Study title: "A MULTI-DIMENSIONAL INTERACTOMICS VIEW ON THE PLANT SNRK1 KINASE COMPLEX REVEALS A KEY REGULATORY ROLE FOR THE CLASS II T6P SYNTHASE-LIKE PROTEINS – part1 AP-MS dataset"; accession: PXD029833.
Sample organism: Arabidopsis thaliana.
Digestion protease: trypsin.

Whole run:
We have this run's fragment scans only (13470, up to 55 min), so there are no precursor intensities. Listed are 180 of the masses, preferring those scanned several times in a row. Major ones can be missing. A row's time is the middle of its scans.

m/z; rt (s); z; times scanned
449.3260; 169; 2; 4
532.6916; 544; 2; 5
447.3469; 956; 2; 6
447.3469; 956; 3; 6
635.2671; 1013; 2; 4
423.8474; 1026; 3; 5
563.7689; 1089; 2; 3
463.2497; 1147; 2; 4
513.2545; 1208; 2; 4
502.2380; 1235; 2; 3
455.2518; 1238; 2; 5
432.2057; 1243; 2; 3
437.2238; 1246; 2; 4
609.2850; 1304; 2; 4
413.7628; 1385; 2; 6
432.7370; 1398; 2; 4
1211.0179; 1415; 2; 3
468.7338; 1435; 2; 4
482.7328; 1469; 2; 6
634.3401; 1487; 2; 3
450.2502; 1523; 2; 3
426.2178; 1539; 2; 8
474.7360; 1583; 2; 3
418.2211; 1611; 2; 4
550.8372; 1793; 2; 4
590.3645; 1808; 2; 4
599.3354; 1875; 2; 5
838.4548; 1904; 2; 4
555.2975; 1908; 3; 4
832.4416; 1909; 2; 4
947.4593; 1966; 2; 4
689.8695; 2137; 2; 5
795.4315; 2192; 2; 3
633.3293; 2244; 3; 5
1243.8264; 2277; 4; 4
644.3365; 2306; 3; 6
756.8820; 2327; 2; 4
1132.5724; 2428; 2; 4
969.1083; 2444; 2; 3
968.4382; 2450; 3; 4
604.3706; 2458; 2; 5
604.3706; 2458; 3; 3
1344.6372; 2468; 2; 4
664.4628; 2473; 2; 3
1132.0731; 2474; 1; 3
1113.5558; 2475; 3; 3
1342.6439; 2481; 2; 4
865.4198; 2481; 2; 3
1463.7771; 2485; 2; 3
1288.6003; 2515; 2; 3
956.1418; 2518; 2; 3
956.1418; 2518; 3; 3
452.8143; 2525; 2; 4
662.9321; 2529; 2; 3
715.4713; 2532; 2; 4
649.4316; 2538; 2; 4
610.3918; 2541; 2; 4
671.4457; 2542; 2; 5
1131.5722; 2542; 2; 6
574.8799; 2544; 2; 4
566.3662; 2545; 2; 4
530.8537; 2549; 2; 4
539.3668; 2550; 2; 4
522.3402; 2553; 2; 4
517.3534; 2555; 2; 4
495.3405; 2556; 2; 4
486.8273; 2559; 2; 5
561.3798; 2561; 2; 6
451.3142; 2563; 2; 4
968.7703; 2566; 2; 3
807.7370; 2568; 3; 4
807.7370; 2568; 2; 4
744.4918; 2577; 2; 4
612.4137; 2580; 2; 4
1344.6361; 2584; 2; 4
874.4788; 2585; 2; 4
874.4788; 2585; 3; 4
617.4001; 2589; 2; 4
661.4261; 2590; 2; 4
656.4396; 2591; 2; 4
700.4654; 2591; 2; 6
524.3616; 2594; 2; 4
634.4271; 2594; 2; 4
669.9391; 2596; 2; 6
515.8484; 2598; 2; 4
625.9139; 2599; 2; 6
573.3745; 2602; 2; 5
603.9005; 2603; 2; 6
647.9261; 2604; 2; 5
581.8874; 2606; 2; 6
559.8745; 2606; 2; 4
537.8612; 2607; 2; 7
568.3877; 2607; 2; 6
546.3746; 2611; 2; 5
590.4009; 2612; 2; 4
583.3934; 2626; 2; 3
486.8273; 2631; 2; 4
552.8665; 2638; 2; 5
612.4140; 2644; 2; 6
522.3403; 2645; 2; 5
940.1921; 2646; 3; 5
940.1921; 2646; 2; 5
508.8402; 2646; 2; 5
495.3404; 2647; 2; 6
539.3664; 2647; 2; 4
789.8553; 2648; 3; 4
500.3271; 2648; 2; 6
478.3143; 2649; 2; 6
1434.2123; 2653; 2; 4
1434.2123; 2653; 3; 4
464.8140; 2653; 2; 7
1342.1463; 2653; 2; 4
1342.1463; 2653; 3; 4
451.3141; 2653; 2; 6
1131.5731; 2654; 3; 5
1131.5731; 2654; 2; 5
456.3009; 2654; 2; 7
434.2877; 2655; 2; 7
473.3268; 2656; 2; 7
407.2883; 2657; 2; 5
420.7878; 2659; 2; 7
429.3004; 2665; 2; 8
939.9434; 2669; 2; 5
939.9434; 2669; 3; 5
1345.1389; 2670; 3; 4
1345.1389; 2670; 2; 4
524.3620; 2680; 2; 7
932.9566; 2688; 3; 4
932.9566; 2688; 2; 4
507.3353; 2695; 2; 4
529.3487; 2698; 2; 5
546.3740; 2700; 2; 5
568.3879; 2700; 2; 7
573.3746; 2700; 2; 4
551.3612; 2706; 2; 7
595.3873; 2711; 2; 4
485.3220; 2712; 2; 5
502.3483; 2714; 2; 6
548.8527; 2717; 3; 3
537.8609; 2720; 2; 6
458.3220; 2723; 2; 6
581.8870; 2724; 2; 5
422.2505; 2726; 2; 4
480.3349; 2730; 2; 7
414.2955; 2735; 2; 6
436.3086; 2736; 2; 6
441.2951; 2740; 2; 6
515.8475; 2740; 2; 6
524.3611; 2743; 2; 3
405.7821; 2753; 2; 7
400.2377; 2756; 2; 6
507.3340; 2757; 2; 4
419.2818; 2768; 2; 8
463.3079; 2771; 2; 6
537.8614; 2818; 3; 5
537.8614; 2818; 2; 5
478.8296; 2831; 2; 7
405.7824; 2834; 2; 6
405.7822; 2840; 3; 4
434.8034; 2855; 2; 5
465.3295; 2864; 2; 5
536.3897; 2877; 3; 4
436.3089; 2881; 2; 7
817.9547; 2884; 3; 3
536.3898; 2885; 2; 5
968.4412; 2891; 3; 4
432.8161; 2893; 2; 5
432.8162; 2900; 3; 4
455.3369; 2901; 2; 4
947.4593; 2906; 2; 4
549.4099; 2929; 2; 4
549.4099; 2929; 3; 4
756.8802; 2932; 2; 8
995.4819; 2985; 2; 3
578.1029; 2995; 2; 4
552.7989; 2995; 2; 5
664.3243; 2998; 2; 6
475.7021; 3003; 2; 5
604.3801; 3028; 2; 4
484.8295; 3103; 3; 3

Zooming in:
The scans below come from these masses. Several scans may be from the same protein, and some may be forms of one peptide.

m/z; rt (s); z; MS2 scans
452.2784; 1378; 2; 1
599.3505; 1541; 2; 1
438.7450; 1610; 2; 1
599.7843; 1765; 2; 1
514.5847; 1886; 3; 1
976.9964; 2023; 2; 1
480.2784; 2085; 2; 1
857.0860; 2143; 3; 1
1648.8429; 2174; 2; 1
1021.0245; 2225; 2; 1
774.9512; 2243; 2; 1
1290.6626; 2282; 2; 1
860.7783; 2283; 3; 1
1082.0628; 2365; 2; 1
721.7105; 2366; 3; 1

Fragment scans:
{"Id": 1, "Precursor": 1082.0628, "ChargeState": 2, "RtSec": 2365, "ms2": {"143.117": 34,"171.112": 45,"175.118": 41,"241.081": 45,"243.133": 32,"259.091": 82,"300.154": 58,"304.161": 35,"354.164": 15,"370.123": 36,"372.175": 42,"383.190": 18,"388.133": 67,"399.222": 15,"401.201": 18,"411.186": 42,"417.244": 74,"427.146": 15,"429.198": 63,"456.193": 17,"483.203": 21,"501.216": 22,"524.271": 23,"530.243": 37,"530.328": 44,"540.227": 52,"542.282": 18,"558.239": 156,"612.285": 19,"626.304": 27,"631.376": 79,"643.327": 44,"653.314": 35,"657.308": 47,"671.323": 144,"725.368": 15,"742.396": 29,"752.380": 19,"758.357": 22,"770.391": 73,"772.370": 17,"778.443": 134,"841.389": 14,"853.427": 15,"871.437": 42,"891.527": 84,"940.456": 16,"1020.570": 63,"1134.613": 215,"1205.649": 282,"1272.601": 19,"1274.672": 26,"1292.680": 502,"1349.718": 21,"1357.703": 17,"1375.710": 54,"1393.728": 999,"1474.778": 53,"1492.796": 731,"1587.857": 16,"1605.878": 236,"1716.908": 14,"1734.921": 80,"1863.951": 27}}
Peak identities:
y1	175.118
y2	304.161
y3	417.244
y4	530.328
y5	631.376
y6	778.443
y7	891.527
y8	1020.570
y9	1134.613
y10	1205.649
y11	1292.680
y12	1393.728
y13	1492.796
y14	1605.878
y15	1734.921
y16	1863.951
b2	171.112
b3	300.154
b4	429.198
b5	558.239
b6	671.323
b7	770.391
b8	871.437
b12	1272.601
y11-H2O	1274.672
y12-H2O	1375.710
y13-H2O	1474.778
y14-H2O	1587.857
y15-H2O	1716.908
b4-H2O	411.186
b5-H2O	540.227
b6-H2O	653.314
b7-H2O	752.380
b8-H2O	853.427
b9-H2O	940.456
a2	143.117
a4	401.201
a5	530.243
a6	643.327
a7	742.396
int EE-H2O	241.081
int LE	243.133
int EE	259.091
int LEE-H2O	354.164
int EEE-H2O	370.123
int LEE	372.175
int EEE	388.133
int LEEE	501.216
Shortlist: {"GLEEEIVTSANEIFTLLER": "99%"}
Source protein: Kinesin-like protein KIN-5C (KIN5C, P82266)

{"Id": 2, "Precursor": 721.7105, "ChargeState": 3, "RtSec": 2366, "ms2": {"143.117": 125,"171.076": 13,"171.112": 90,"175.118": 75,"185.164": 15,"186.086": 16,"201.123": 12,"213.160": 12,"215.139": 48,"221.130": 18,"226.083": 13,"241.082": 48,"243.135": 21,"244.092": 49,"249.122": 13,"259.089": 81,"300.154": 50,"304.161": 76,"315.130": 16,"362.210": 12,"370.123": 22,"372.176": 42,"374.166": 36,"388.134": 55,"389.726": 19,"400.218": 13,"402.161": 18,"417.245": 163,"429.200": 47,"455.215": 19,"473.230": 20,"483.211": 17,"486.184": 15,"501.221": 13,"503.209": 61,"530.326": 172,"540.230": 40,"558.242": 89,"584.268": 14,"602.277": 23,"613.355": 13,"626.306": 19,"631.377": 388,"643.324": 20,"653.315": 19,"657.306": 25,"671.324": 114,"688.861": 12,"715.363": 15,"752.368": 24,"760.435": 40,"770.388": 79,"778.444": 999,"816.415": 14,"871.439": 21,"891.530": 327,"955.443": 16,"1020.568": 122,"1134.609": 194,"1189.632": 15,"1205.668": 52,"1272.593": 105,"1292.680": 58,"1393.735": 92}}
Same neutral mass as scan 1, in a different charge state and at about the same time. Shared peaks include that scan's y4, y5, y6, y7, y8, y9, y11 and y12.
Peak identities:
y1	175.118
y2	304.161
y3	417.245
y4	530.326
y5	631.377
y6	778.444
y6^2	389.726
y7	891.530
y8	1020.568
y9	1134.609
y11	1292.680
y12	1393.735
b2	171.112
b3	300.154
b4	429.200
b5	558.242
b6	671.324
b7	770.388
b8	871.439
b12	1272.593
y3-NH3	400.218
y6-H2O	760.435
y12-NH3^2	688.861
b5-H2O	540.230
b6-H2O	653.315
a2	143.117
a6	643.324
int IV-CO	185.164
int AN	186.086
int VT	201.123
int IV	213.160
int TL	215.139
int NE-H2O	226.083
int LE	243.135
int NE	244.092
int FT	249.122
int ANE	315.130
int EEE-H2O	370.123
int LEE	372.176
int TSAN	374.166
int EEE	388.134
int SANE	402.161
int LEEE	501.221
Shortlist: {"GLEEEIVTSANEIFTLLER": "99%"}
Source protein: Kinesin-like protein KIN-5C (KIN5C, P82266)

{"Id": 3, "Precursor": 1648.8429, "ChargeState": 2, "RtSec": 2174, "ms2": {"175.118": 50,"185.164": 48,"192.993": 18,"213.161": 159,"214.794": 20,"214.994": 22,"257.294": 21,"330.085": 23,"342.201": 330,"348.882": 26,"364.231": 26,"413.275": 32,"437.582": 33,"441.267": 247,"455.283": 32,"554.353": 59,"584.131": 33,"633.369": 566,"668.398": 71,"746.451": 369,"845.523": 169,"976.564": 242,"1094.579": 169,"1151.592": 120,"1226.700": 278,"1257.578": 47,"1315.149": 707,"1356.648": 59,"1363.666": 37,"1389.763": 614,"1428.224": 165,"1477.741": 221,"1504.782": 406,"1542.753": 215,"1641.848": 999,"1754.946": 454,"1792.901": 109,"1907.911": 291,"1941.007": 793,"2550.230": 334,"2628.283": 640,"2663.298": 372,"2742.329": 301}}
Peak identities:
y1	175.118
y5	633.369
y6	746.451
y7	845.523
y8	976.564
y10	1226.700
y11	1389.763
y12	1504.782
y13	1641.848
y14	1754.946
y15	1941.007
y18^2	1151.592
y21^2	1315.149
b2	213.161
b3	342.201
b4	441.267
b5	554.353
b6	668.398
b11	1257.578
b12	1356.648
b13	1542.753
b15	1792.901
b16	1907.911
y22-NH3^2	1363.666
a2	185.164
a4	413.275
int IEVI	455.283
Shortlist: {"VIEVINPDDDFVWIHDYHLMVLPTFLR": "99%"}
Source protein: Probable alpha,alpha-trehalose-phosphate synthase [UDP-forming] 7 (TPS7, Q9LMI0)

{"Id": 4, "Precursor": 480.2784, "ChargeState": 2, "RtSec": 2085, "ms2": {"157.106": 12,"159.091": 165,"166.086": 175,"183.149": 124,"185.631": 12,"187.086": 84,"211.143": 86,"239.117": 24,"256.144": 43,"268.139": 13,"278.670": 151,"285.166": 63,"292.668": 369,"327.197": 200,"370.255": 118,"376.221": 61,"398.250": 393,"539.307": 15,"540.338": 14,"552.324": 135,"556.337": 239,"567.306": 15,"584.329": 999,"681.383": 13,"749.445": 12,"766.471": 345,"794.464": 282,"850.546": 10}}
Peak identities:
y1	166.086
y3	376.221
b2	285.166
b3	398.250
b4	584.329
b4^2	292.668
b5	681.383
b6	794.464
b2-NH3	268.139
b4-NH3	567.306
a3	370.255
a4	556.337
a6	766.471
int PL-CO	183.149
int PL	211.143
W immonium	159.091
Shortlist: {"RQIWPLF": "98%"}
Source protein: Probable alpha,alpha-trehalose-phosphate synthase [UDP-forming] 7 (TPS7, Q9LMI0)

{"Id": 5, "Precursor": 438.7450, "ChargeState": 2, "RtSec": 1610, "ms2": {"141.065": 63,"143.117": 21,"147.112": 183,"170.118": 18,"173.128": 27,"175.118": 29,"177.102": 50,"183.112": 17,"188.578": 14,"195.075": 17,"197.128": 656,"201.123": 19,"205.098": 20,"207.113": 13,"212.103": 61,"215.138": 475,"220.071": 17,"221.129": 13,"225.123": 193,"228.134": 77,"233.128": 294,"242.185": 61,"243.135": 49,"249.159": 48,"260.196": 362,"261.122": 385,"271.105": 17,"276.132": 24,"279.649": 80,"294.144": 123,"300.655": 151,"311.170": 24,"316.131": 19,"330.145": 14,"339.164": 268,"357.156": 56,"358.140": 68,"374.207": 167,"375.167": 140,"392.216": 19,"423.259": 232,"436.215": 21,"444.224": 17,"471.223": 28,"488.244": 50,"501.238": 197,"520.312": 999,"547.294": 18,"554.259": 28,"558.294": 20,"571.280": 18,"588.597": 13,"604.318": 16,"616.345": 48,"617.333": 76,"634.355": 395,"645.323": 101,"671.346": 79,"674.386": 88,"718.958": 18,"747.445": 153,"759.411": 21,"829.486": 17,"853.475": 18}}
Peak identities:
y1	147.112
y2	260.196
y3	423.259
y4	520.312
y5	634.355
y6	747.445
b2	243.135
y2-H2O	242.185
y5-NH3	617.333
b2-H2O	225.123
b3-H2O	339.164
b4-H2O	436.215
a2	215.138
int NP	212.103
int LN	228.134
int PY-CO	233.128
int PY	261.122
int PYL	374.207
int NPY	375.167
Shortlist: {"ELNPYLK": "99%"}
Source protein: Uncharacterized protein F14G9.10 (F14G9.10, Q9C7K4)

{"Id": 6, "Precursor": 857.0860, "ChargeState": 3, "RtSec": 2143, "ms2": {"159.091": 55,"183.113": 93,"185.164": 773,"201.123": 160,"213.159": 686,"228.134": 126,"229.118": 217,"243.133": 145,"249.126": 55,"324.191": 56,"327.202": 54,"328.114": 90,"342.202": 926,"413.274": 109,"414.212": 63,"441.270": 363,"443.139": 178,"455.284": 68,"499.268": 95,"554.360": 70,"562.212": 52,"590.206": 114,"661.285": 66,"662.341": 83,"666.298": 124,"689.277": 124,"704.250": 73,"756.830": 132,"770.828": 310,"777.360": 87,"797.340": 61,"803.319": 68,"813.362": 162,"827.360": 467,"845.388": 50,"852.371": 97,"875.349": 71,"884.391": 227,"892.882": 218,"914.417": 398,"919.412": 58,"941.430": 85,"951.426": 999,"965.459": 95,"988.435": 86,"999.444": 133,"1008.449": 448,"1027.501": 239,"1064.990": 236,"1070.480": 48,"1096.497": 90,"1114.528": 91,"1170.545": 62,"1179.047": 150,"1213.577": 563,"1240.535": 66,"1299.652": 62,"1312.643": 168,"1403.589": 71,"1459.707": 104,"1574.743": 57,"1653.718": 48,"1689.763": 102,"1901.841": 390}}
Compared with scan 3, the neutral mass is about 727.44 Da lighter. Shared peaks include scan 3's b2, b3 and b4. Moved by the same mass: that scan's y8 to 249.126 (y2 here), y10 to 499.268 (y4 here), y12 to 777.360 (y6 here), y13 to 914.417 (y7 here), y14 to 1027.501 (y8 here).
Peak identities:
y2	249.126
y4	499.268
y6	777.360
y7	914.417
y8	1027.501
y9	1213.577
y10	1312.643
y11	1459.707
y12	1574.743
y13	1689.763
y13^2	845.388
y15	1901.841
y15^2	951.426
y16^2	1008.449
y17^2	1064.990
y18^2	1114.528
y19^2	1179.047
b2	213.159
b3	342.202
b4	441.270
y16-H2O^2	999.444
b3-H2O	324.191
a2	185.164
a4	413.274
int EV-CO	201.123
int IN	228.134
int EV	229.118
int IE	243.133
int VIN	327.202
int PDD	328.114
int YHL	414.212
int PDDD	443.139
int IEVI	455.284
int PDDDF	590.206
int PDDDFV	689.277
W immonium	159.091
Shortlist: {"VIEVINPDDDFVWIHDYHLMV": "99%"}
Source protein: Probable alpha,alpha-trehalose-phosphate synthase [UDP-forming] 7 (TPS7, Q9LMI0)

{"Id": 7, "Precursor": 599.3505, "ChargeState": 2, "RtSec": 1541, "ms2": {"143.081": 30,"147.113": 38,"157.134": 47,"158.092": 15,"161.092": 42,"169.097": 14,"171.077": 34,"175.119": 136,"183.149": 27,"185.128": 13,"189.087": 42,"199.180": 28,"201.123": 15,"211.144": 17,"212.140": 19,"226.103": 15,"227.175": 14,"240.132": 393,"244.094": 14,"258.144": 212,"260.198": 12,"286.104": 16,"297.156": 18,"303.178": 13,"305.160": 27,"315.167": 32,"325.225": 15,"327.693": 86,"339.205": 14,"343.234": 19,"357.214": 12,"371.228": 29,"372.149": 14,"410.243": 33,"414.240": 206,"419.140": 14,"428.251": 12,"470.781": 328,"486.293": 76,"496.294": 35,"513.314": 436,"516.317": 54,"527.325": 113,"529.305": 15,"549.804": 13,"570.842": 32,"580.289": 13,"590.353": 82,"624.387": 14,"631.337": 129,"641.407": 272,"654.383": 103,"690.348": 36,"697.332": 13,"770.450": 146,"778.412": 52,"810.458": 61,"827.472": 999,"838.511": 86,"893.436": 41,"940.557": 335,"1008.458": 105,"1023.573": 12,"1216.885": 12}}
Peak identities:
y1	175.119
y2	303.178
y4	513.314
y5	641.407
y6	770.450
y7	827.472
y7^2	414.240
y8	940.557
y8^2	470.781
y9^2	527.325
y10^2	570.842
b3	258.144
b4	371.228
b5	428.251
b10	1023.573
y1-NH3	158.092
y5-NH3	624.387
b3-H2O	240.132
b5-H2O	410.243
a4	343.234
int PL-CO	183.149
int LL-CO	199.180
int SL	201.123
int PL	211.144
int LL	227.175
int GEK-H2O	297.156
int GEK	315.167
Shortlist: {"GSLLGEKPLQR": "99%"}
Source protein: G patch domain-containing protein TGH (TGH, Q8GXN9)

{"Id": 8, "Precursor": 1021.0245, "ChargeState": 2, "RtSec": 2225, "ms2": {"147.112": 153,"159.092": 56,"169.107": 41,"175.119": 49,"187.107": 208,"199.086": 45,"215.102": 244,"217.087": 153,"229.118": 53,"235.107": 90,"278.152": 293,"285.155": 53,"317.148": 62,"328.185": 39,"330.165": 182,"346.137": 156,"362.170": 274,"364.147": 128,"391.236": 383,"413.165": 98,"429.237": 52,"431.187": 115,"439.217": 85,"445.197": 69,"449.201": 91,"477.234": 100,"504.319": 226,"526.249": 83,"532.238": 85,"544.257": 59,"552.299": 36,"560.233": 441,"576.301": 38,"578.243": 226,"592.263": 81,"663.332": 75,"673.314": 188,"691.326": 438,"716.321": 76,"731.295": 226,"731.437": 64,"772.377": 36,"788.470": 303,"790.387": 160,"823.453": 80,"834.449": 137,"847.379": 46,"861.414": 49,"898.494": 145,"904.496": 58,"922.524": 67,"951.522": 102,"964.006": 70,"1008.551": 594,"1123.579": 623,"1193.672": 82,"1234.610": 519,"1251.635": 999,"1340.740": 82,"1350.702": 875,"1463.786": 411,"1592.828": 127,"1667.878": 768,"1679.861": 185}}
Peak identities:
y1	147.112
y2	278.152
y3	391.236
y4	504.319
y7	788.470
y8	951.522
y9	1008.551
y10	1123.579
y11	1251.635
y12	1350.702
y13	1463.786
y14	1592.828
y15	1679.861
b2	215.102
b3	362.170
b4	449.201
b5	578.243
b6	691.326
b7	790.387
y11-NH3	1234.610
b4-H2O	431.187
b5-H2O	560.233
b6-H2O	673.314
b7-H2O	772.377
a2	187.107
a6	663.332
int FS	235.107
int GNL	285.155
int SEL	330.165
int FSE-H2O	346.137
int FSE	364.147
int FSEL	477.234
Shortlist: {"DVFSELVQDGYGNLIIMK": "90%"}
Source protein: Structural maintenance of chromosomes protein 3 (SMC3, Q56YN8)

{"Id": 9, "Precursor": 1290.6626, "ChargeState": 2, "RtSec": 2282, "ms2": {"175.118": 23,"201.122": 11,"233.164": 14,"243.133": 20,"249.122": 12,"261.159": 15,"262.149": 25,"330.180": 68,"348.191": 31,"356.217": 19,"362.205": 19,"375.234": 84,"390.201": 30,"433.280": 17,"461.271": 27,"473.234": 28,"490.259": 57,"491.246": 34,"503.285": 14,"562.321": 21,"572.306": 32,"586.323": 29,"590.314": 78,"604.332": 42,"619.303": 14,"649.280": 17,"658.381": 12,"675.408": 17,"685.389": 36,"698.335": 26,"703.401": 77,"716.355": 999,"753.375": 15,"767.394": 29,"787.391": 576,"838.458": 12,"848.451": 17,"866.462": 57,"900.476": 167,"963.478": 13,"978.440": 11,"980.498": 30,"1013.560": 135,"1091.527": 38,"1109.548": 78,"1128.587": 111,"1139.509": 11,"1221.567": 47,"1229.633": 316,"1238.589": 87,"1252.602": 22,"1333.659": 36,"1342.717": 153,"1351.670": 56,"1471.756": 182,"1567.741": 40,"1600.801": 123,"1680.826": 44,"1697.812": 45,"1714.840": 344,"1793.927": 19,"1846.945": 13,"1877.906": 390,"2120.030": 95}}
Peak identities:
y1	175.118
y2	262.149
y3	375.234
y4	490.259
y5	619.303
y6	716.355
y7	787.391
y8	900.476
y9	1013.560
y10	1128.587
y11	1229.633
y12	1342.717
y13	1471.756
y14	1600.801
y15	1714.840
y16	1877.906
y18	2120.030
b2	201.122
b3	348.191
b4	461.271
b5	590.314
b6	703.401
b7	866.462
b8	980.498
b9	1109.548
b10	1238.589
b11	1351.670
b13	1567.741
b14	1680.826
b15	1793.927
y4-NH3	473.234
y15-NH3	1697.812
b3-H2O	330.180
b5-H2O	572.306
b6-H2O	685.389
b7-H2O	848.451
b8-NH3	963.478
b9-H2O	1091.527
b10-NH3	1221.567
b11-H2O	1333.659
b16-H2O	1846.945
a4	433.280
a5	562.321
a6	675.408
int FL-CO	233.164
int LE	243.133
int TF	249.122
int FL	261.159
int LEL	356.217
int TFL	362.205
int FLE	390.201
int TFLE	491.246
int FLEL	503.285
Shortlist: {"VTFLELYNEEITDLLAPEDLSR": "99%"}
Source protein: Kinesin-like protein KIN-5C (KIN5C, P82266)

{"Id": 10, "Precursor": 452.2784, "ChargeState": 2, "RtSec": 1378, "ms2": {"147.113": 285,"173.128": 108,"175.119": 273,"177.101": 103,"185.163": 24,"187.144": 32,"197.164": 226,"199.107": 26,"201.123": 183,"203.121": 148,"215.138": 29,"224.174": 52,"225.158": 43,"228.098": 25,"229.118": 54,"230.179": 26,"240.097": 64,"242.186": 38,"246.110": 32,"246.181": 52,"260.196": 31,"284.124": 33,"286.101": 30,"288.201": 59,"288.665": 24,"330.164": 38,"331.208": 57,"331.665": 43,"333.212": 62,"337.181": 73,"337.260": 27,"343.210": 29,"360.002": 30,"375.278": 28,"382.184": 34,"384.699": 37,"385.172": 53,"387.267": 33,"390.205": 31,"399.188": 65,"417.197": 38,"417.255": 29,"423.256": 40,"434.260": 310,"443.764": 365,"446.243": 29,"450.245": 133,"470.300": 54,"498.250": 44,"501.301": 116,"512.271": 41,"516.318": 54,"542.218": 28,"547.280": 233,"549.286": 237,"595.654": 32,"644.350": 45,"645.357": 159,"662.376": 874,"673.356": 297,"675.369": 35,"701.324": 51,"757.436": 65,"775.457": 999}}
Peak identities:
y1	147.113
y2	246.181
y3	333.212
y4	434.260
y5	549.286
y6	662.376
y7	775.457
b2	242.186
b4	470.300
b7	757.436
b2-H2O	224.174
b2-NH3	225.158
b3-H2O	337.260
parent-NH3^2	443.764
int ID-CO	201.123
int ID	229.118
int IDT	330.164
int IDTS	417.197
Shortlist: {"KLIDTSVK": "99%"}
Source protein: Uncharacterized protein F14G9.10 (F14G9.10, Q9C7K4)

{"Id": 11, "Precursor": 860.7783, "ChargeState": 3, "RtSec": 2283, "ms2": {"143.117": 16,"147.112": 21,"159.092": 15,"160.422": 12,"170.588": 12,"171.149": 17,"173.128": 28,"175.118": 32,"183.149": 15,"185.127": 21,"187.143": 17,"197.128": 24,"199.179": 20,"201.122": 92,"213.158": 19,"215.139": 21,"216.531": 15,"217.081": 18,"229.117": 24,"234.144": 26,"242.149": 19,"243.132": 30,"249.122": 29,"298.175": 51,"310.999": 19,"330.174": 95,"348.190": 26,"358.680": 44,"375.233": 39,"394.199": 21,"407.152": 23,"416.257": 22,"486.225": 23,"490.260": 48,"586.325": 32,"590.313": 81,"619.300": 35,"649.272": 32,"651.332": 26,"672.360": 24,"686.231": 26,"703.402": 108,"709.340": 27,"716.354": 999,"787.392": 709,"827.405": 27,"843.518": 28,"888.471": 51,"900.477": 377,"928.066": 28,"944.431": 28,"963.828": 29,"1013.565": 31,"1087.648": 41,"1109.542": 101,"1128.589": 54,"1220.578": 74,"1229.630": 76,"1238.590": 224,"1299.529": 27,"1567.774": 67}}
The same neutral mass as scan 9, at another charge and at about the same time. Recurring here: that scan's y4, y5, y6, y7, y8, y9, y10 and y11.
Peak identities:
y1	175.118
y3	375.233
y4	490.260
y5	619.300
y6	716.354
y6^2	358.680
y7	787.392
y7^2	394.199
y8	900.477
y9	1013.565
y10	1128.589
y11	1229.630
b2	201.122
b3	348.190
b5	590.313
b6	703.402
b9	1109.542
b10	1238.590
b10-H2O	1220.578
a2	173.128
int LA	185.127
int IT-CO	187.143
int IT-H2O	197.128
int IT	215.139
int TD	217.081
int DL	229.117
int LE	243.132
int TF	249.122
int YNE	407.152
Shortlist: {"VTFLELYNEEITDLLAPEDLSR": "99%"}
Source protein: Kinesin-like protein KIN-5C (KIN5C, P82266)

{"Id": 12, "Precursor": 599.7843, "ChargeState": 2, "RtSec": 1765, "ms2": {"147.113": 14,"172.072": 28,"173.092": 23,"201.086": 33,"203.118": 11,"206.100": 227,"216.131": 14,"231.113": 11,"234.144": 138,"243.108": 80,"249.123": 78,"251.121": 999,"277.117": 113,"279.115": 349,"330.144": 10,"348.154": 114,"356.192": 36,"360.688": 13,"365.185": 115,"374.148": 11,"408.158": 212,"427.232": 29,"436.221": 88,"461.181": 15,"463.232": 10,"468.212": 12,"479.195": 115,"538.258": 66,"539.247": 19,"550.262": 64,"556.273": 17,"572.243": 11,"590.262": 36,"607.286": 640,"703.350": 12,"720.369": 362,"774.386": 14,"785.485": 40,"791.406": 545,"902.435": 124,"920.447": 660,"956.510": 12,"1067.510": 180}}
Peak identities:
y1	147.113
y2	234.144
y3	365.185
y4	436.221
y5	550.262
y6	607.286
y7	720.369
y7^2	360.688
y8	791.406
y9	920.447
y10	1067.510
b2	279.115
b3	408.158
b4	479.195
y2-H2O	216.131
y3-NH3	348.154
y6-NH3	590.262
y8-NH3	774.386
y9-H2O	902.435
b4-H2O	461.181
a2	251.121
int GN	172.072
int EA-CO	173.092
int EA	201.086
int GNA	243.108
int FE-CO	249.123
int FE	277.117
int AIGN	356.192
int GNAM	374.148
Shortlist: {"MFEAIGNAMSK": "99%"}
Source protein: Probable alpha,alpha-trehalose-phosphate synthase [UDP-forming] 7 (TPS7, Q9LMI0)

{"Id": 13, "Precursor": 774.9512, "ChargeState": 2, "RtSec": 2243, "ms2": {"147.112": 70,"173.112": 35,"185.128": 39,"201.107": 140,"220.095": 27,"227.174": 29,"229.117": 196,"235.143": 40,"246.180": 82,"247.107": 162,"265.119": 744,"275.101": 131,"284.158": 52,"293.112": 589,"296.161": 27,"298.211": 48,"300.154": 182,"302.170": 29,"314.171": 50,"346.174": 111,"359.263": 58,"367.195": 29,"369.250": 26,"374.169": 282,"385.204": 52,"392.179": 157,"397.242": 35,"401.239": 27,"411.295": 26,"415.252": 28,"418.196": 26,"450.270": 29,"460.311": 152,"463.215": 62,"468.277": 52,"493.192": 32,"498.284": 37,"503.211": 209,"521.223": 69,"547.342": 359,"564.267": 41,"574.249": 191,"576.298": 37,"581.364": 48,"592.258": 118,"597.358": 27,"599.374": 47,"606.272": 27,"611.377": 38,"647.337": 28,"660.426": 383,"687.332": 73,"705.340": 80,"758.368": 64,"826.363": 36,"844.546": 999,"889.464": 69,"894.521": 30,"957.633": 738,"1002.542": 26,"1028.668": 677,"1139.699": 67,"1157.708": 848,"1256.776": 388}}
Peak identities:
y1	147.112
y2	246.180
y3	359.263
y4	460.311
y5	547.342
y6	660.426
y8	844.546
y9	957.633
y10	1028.668
y11	1157.708
y12	1256.776
b2	293.112
b3	392.179
b4	521.223
b5	592.258
b6	705.340
b8	889.464
b9	1002.542
y11-H2O	1139.699
b2-H2O	275.101
b3-H2O	374.169
b4-H2O	503.211
b5-H2O	574.249
b6-H2O	687.332
b7-H2O	758.368
a2	265.119
a5	564.267
int AL	185.128
int LL	227.174
int VE	229.117
int LST-H2O	284.158
int EAL-H2O	296.161
int LAL	298.211
int VEA	300.154
int LST	302.170
int EAL	314.171
int ALAL	369.250
int EALA	385.204
int STLV	401.239
int LALL	411.295
int LLST	415.252
int YVEA	463.215
Shortlist: {"EYVEALALLSTLVK": "99%"}
Source protein: 26S proteasome non-ATPase regulatory subunit 11 homolog (RPN6, Q9LP45)

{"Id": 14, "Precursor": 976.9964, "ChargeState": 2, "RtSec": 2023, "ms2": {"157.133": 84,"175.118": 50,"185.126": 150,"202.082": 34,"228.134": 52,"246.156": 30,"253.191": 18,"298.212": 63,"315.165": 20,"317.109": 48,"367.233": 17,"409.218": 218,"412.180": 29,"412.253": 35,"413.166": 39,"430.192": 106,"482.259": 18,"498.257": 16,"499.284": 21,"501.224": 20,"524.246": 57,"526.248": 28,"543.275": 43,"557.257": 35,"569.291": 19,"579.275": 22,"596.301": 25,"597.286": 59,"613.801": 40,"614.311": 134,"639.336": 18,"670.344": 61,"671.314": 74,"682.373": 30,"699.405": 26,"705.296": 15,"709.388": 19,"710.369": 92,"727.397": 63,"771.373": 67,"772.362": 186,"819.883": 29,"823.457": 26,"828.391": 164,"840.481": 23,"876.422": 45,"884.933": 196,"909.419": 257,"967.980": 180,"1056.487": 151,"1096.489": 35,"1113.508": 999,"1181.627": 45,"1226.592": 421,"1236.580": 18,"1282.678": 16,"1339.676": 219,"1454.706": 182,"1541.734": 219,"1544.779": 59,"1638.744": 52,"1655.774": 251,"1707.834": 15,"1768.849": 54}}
Peak identities:
y1	175.118
y2	246.156
y3	409.218
y4	524.246
y5	671.314
y6	772.362
y7	909.419
y8	1056.487
y9	1113.508
y9^2	557.257
y10	1226.592
y10^2	613.801
y11	1339.676
y11^2	670.344
y12	1454.706
y13	1541.734
y13^2	771.373
y14	1655.774
y14^2	828.391
y15	1768.849
y15^2	884.933
b2	185.126
b3	298.212
b4	412.253
b5	499.284
b6	614.311
b7	727.397
b8	840.481
b11	1181.627
b12	1282.678
b14	1544.779
b15	1707.834
y9-NH3	1096.489
y14-NH3	1638.744
y14-NH3^2	819.883
y15-NH3^2	876.422
b5-NH3	482.259
b6-H2O	596.301
b6-NH3	597.286
b7-H2O	709.388
b7-NH3	710.369
b8-NH3	823.457
a2	157.133
a7	699.405
parent-H2O^2	967.980
int NS	202.082
int LN	228.134
int LNS	315.165
int NSD	317.109
int LNSD	430.192
Shortlist: {"ALLNSDLIGFHTFDYAR": "99%"}
Source protein: Probable alpha,alpha-trehalose-phosphate synthase [UDP-forming] 7 (TPS7, Q9LMI0) (or a close relative)

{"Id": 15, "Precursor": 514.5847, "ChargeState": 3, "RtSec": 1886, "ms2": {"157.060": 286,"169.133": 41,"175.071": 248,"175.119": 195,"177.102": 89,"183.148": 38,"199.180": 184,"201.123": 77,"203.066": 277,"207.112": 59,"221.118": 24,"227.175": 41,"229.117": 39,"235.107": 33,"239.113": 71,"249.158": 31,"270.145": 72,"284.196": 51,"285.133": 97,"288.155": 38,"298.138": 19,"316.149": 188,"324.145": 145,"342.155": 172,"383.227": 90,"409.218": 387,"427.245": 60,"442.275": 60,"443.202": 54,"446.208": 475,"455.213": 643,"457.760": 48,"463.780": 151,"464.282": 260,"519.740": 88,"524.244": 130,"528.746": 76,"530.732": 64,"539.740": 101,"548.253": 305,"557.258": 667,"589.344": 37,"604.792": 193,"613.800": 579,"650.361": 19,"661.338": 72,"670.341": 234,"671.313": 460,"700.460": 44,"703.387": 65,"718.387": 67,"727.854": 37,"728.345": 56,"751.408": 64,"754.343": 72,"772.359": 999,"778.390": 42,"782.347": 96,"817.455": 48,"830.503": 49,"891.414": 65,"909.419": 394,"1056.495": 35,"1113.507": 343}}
Relative to scan 14, the neutral mass is about 411.25 Da lighter. Shared peaks include scan 14's y5, y6, y7, y8, y9, y9^2, y10^2 and y11^2. Shifted by that mass: scan 14's b6 to 203.066 (b2 here), b7 to 316.149 (b3 here).
Peak identities:
y1	175.119
y3	409.218
y4	524.244
y5	671.313
y6	772.359
y7	909.419
y7^2	455.213
y8	1056.495
y8^2	528.746
y9	1113.507
y9^2	557.258
y10^2	613.800
y11^2	670.341
y12^2	727.854
b2	203.066
b3	316.149
y6-H2O	754.343
y7-H2O	891.414
y7-H2O^2	446.208
y8-H2O^2	519.740
y9-H2O^2	548.253
y10-H2O^2	604.792
y11-H2O^2	661.338
b3-H2O	298.138
a2	175.071
a3	288.155
int LI-CO	199.180
int DL-CO	201.123
int YA-CO	207.112
int LI	227.175
int DL	229.117
int YA	235.107
int HT	239.113
int LIG	284.196
int FH	285.133
int GFH	342.155
int GFHT	443.202
Shortlist: {"SDLIGFHTFDYAR": "99%"}
Source protein: Probable alpha,alpha-trehalose-phosphate synthase [UDP-forming] 7 (TPS7, Q9LMI0) (or a close relative)

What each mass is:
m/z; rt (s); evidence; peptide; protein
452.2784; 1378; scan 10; KLIDTSVK; F14G9.10
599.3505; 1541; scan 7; GSLLGEKPLQR; TGH
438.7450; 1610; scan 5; ELNPYLK; F14G9.10
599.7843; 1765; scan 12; MFEAIGNAMSK; TPS7
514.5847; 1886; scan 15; SDLIGFHTFDYAR; TPS7 (or a close relative)
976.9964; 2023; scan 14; ALLNSDLIGFHTFDYAR; TPS7 (or a close relative)
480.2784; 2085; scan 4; RQIWPLF; TPS7
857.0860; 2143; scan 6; VIEVINPDDDFVWIHDYHLMV; TPS7
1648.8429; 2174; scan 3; VIEVINPDDDFVWIHDYHLMVLPTFLR; TPS7
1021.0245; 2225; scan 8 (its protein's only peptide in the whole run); DVFSELVQDGYGNLIIMK; SMC3 (rests on one peptide)
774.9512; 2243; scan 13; EYVEALALLSTLVK; RPN6
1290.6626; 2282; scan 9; VTFLELYNEEITDLLAPEDLSR; KIN5C
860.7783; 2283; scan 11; VTFLELYNEEITDLLAPEDLSR; KIN5C
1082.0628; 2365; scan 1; GLEEEIVTSANEIFTLLER; KIN5C
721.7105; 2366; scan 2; GLEEEIVTSANEIFTLLER; KIN5C

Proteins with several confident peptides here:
- Scans 1, 2, 9 and 11: 2 peptides of Kinesin-like protein KIN-5C (KIN5C, P82266). These scans cover residues 152-173 and 198-216 of its 1009 residues.
- Scans 3, 4, 6, 12, 14 and 15: 6 peptides of Probable alpha,alpha-trehalose-phosphate synthase [UDP-forming] 7 (TPS7, Q9LMI0). These scans cover residues 150-156, 189-215, 249-265 and 785-795 of its 851 residues. 2 of the peptides could also come from a close relative.
- Scans 5 and 10: 2 peptides of Uncharacterized protein F14G9.10 (F14G9.10, Q9C7K4). These scans cover residues 231-237 and 714-721 of its 807 residues.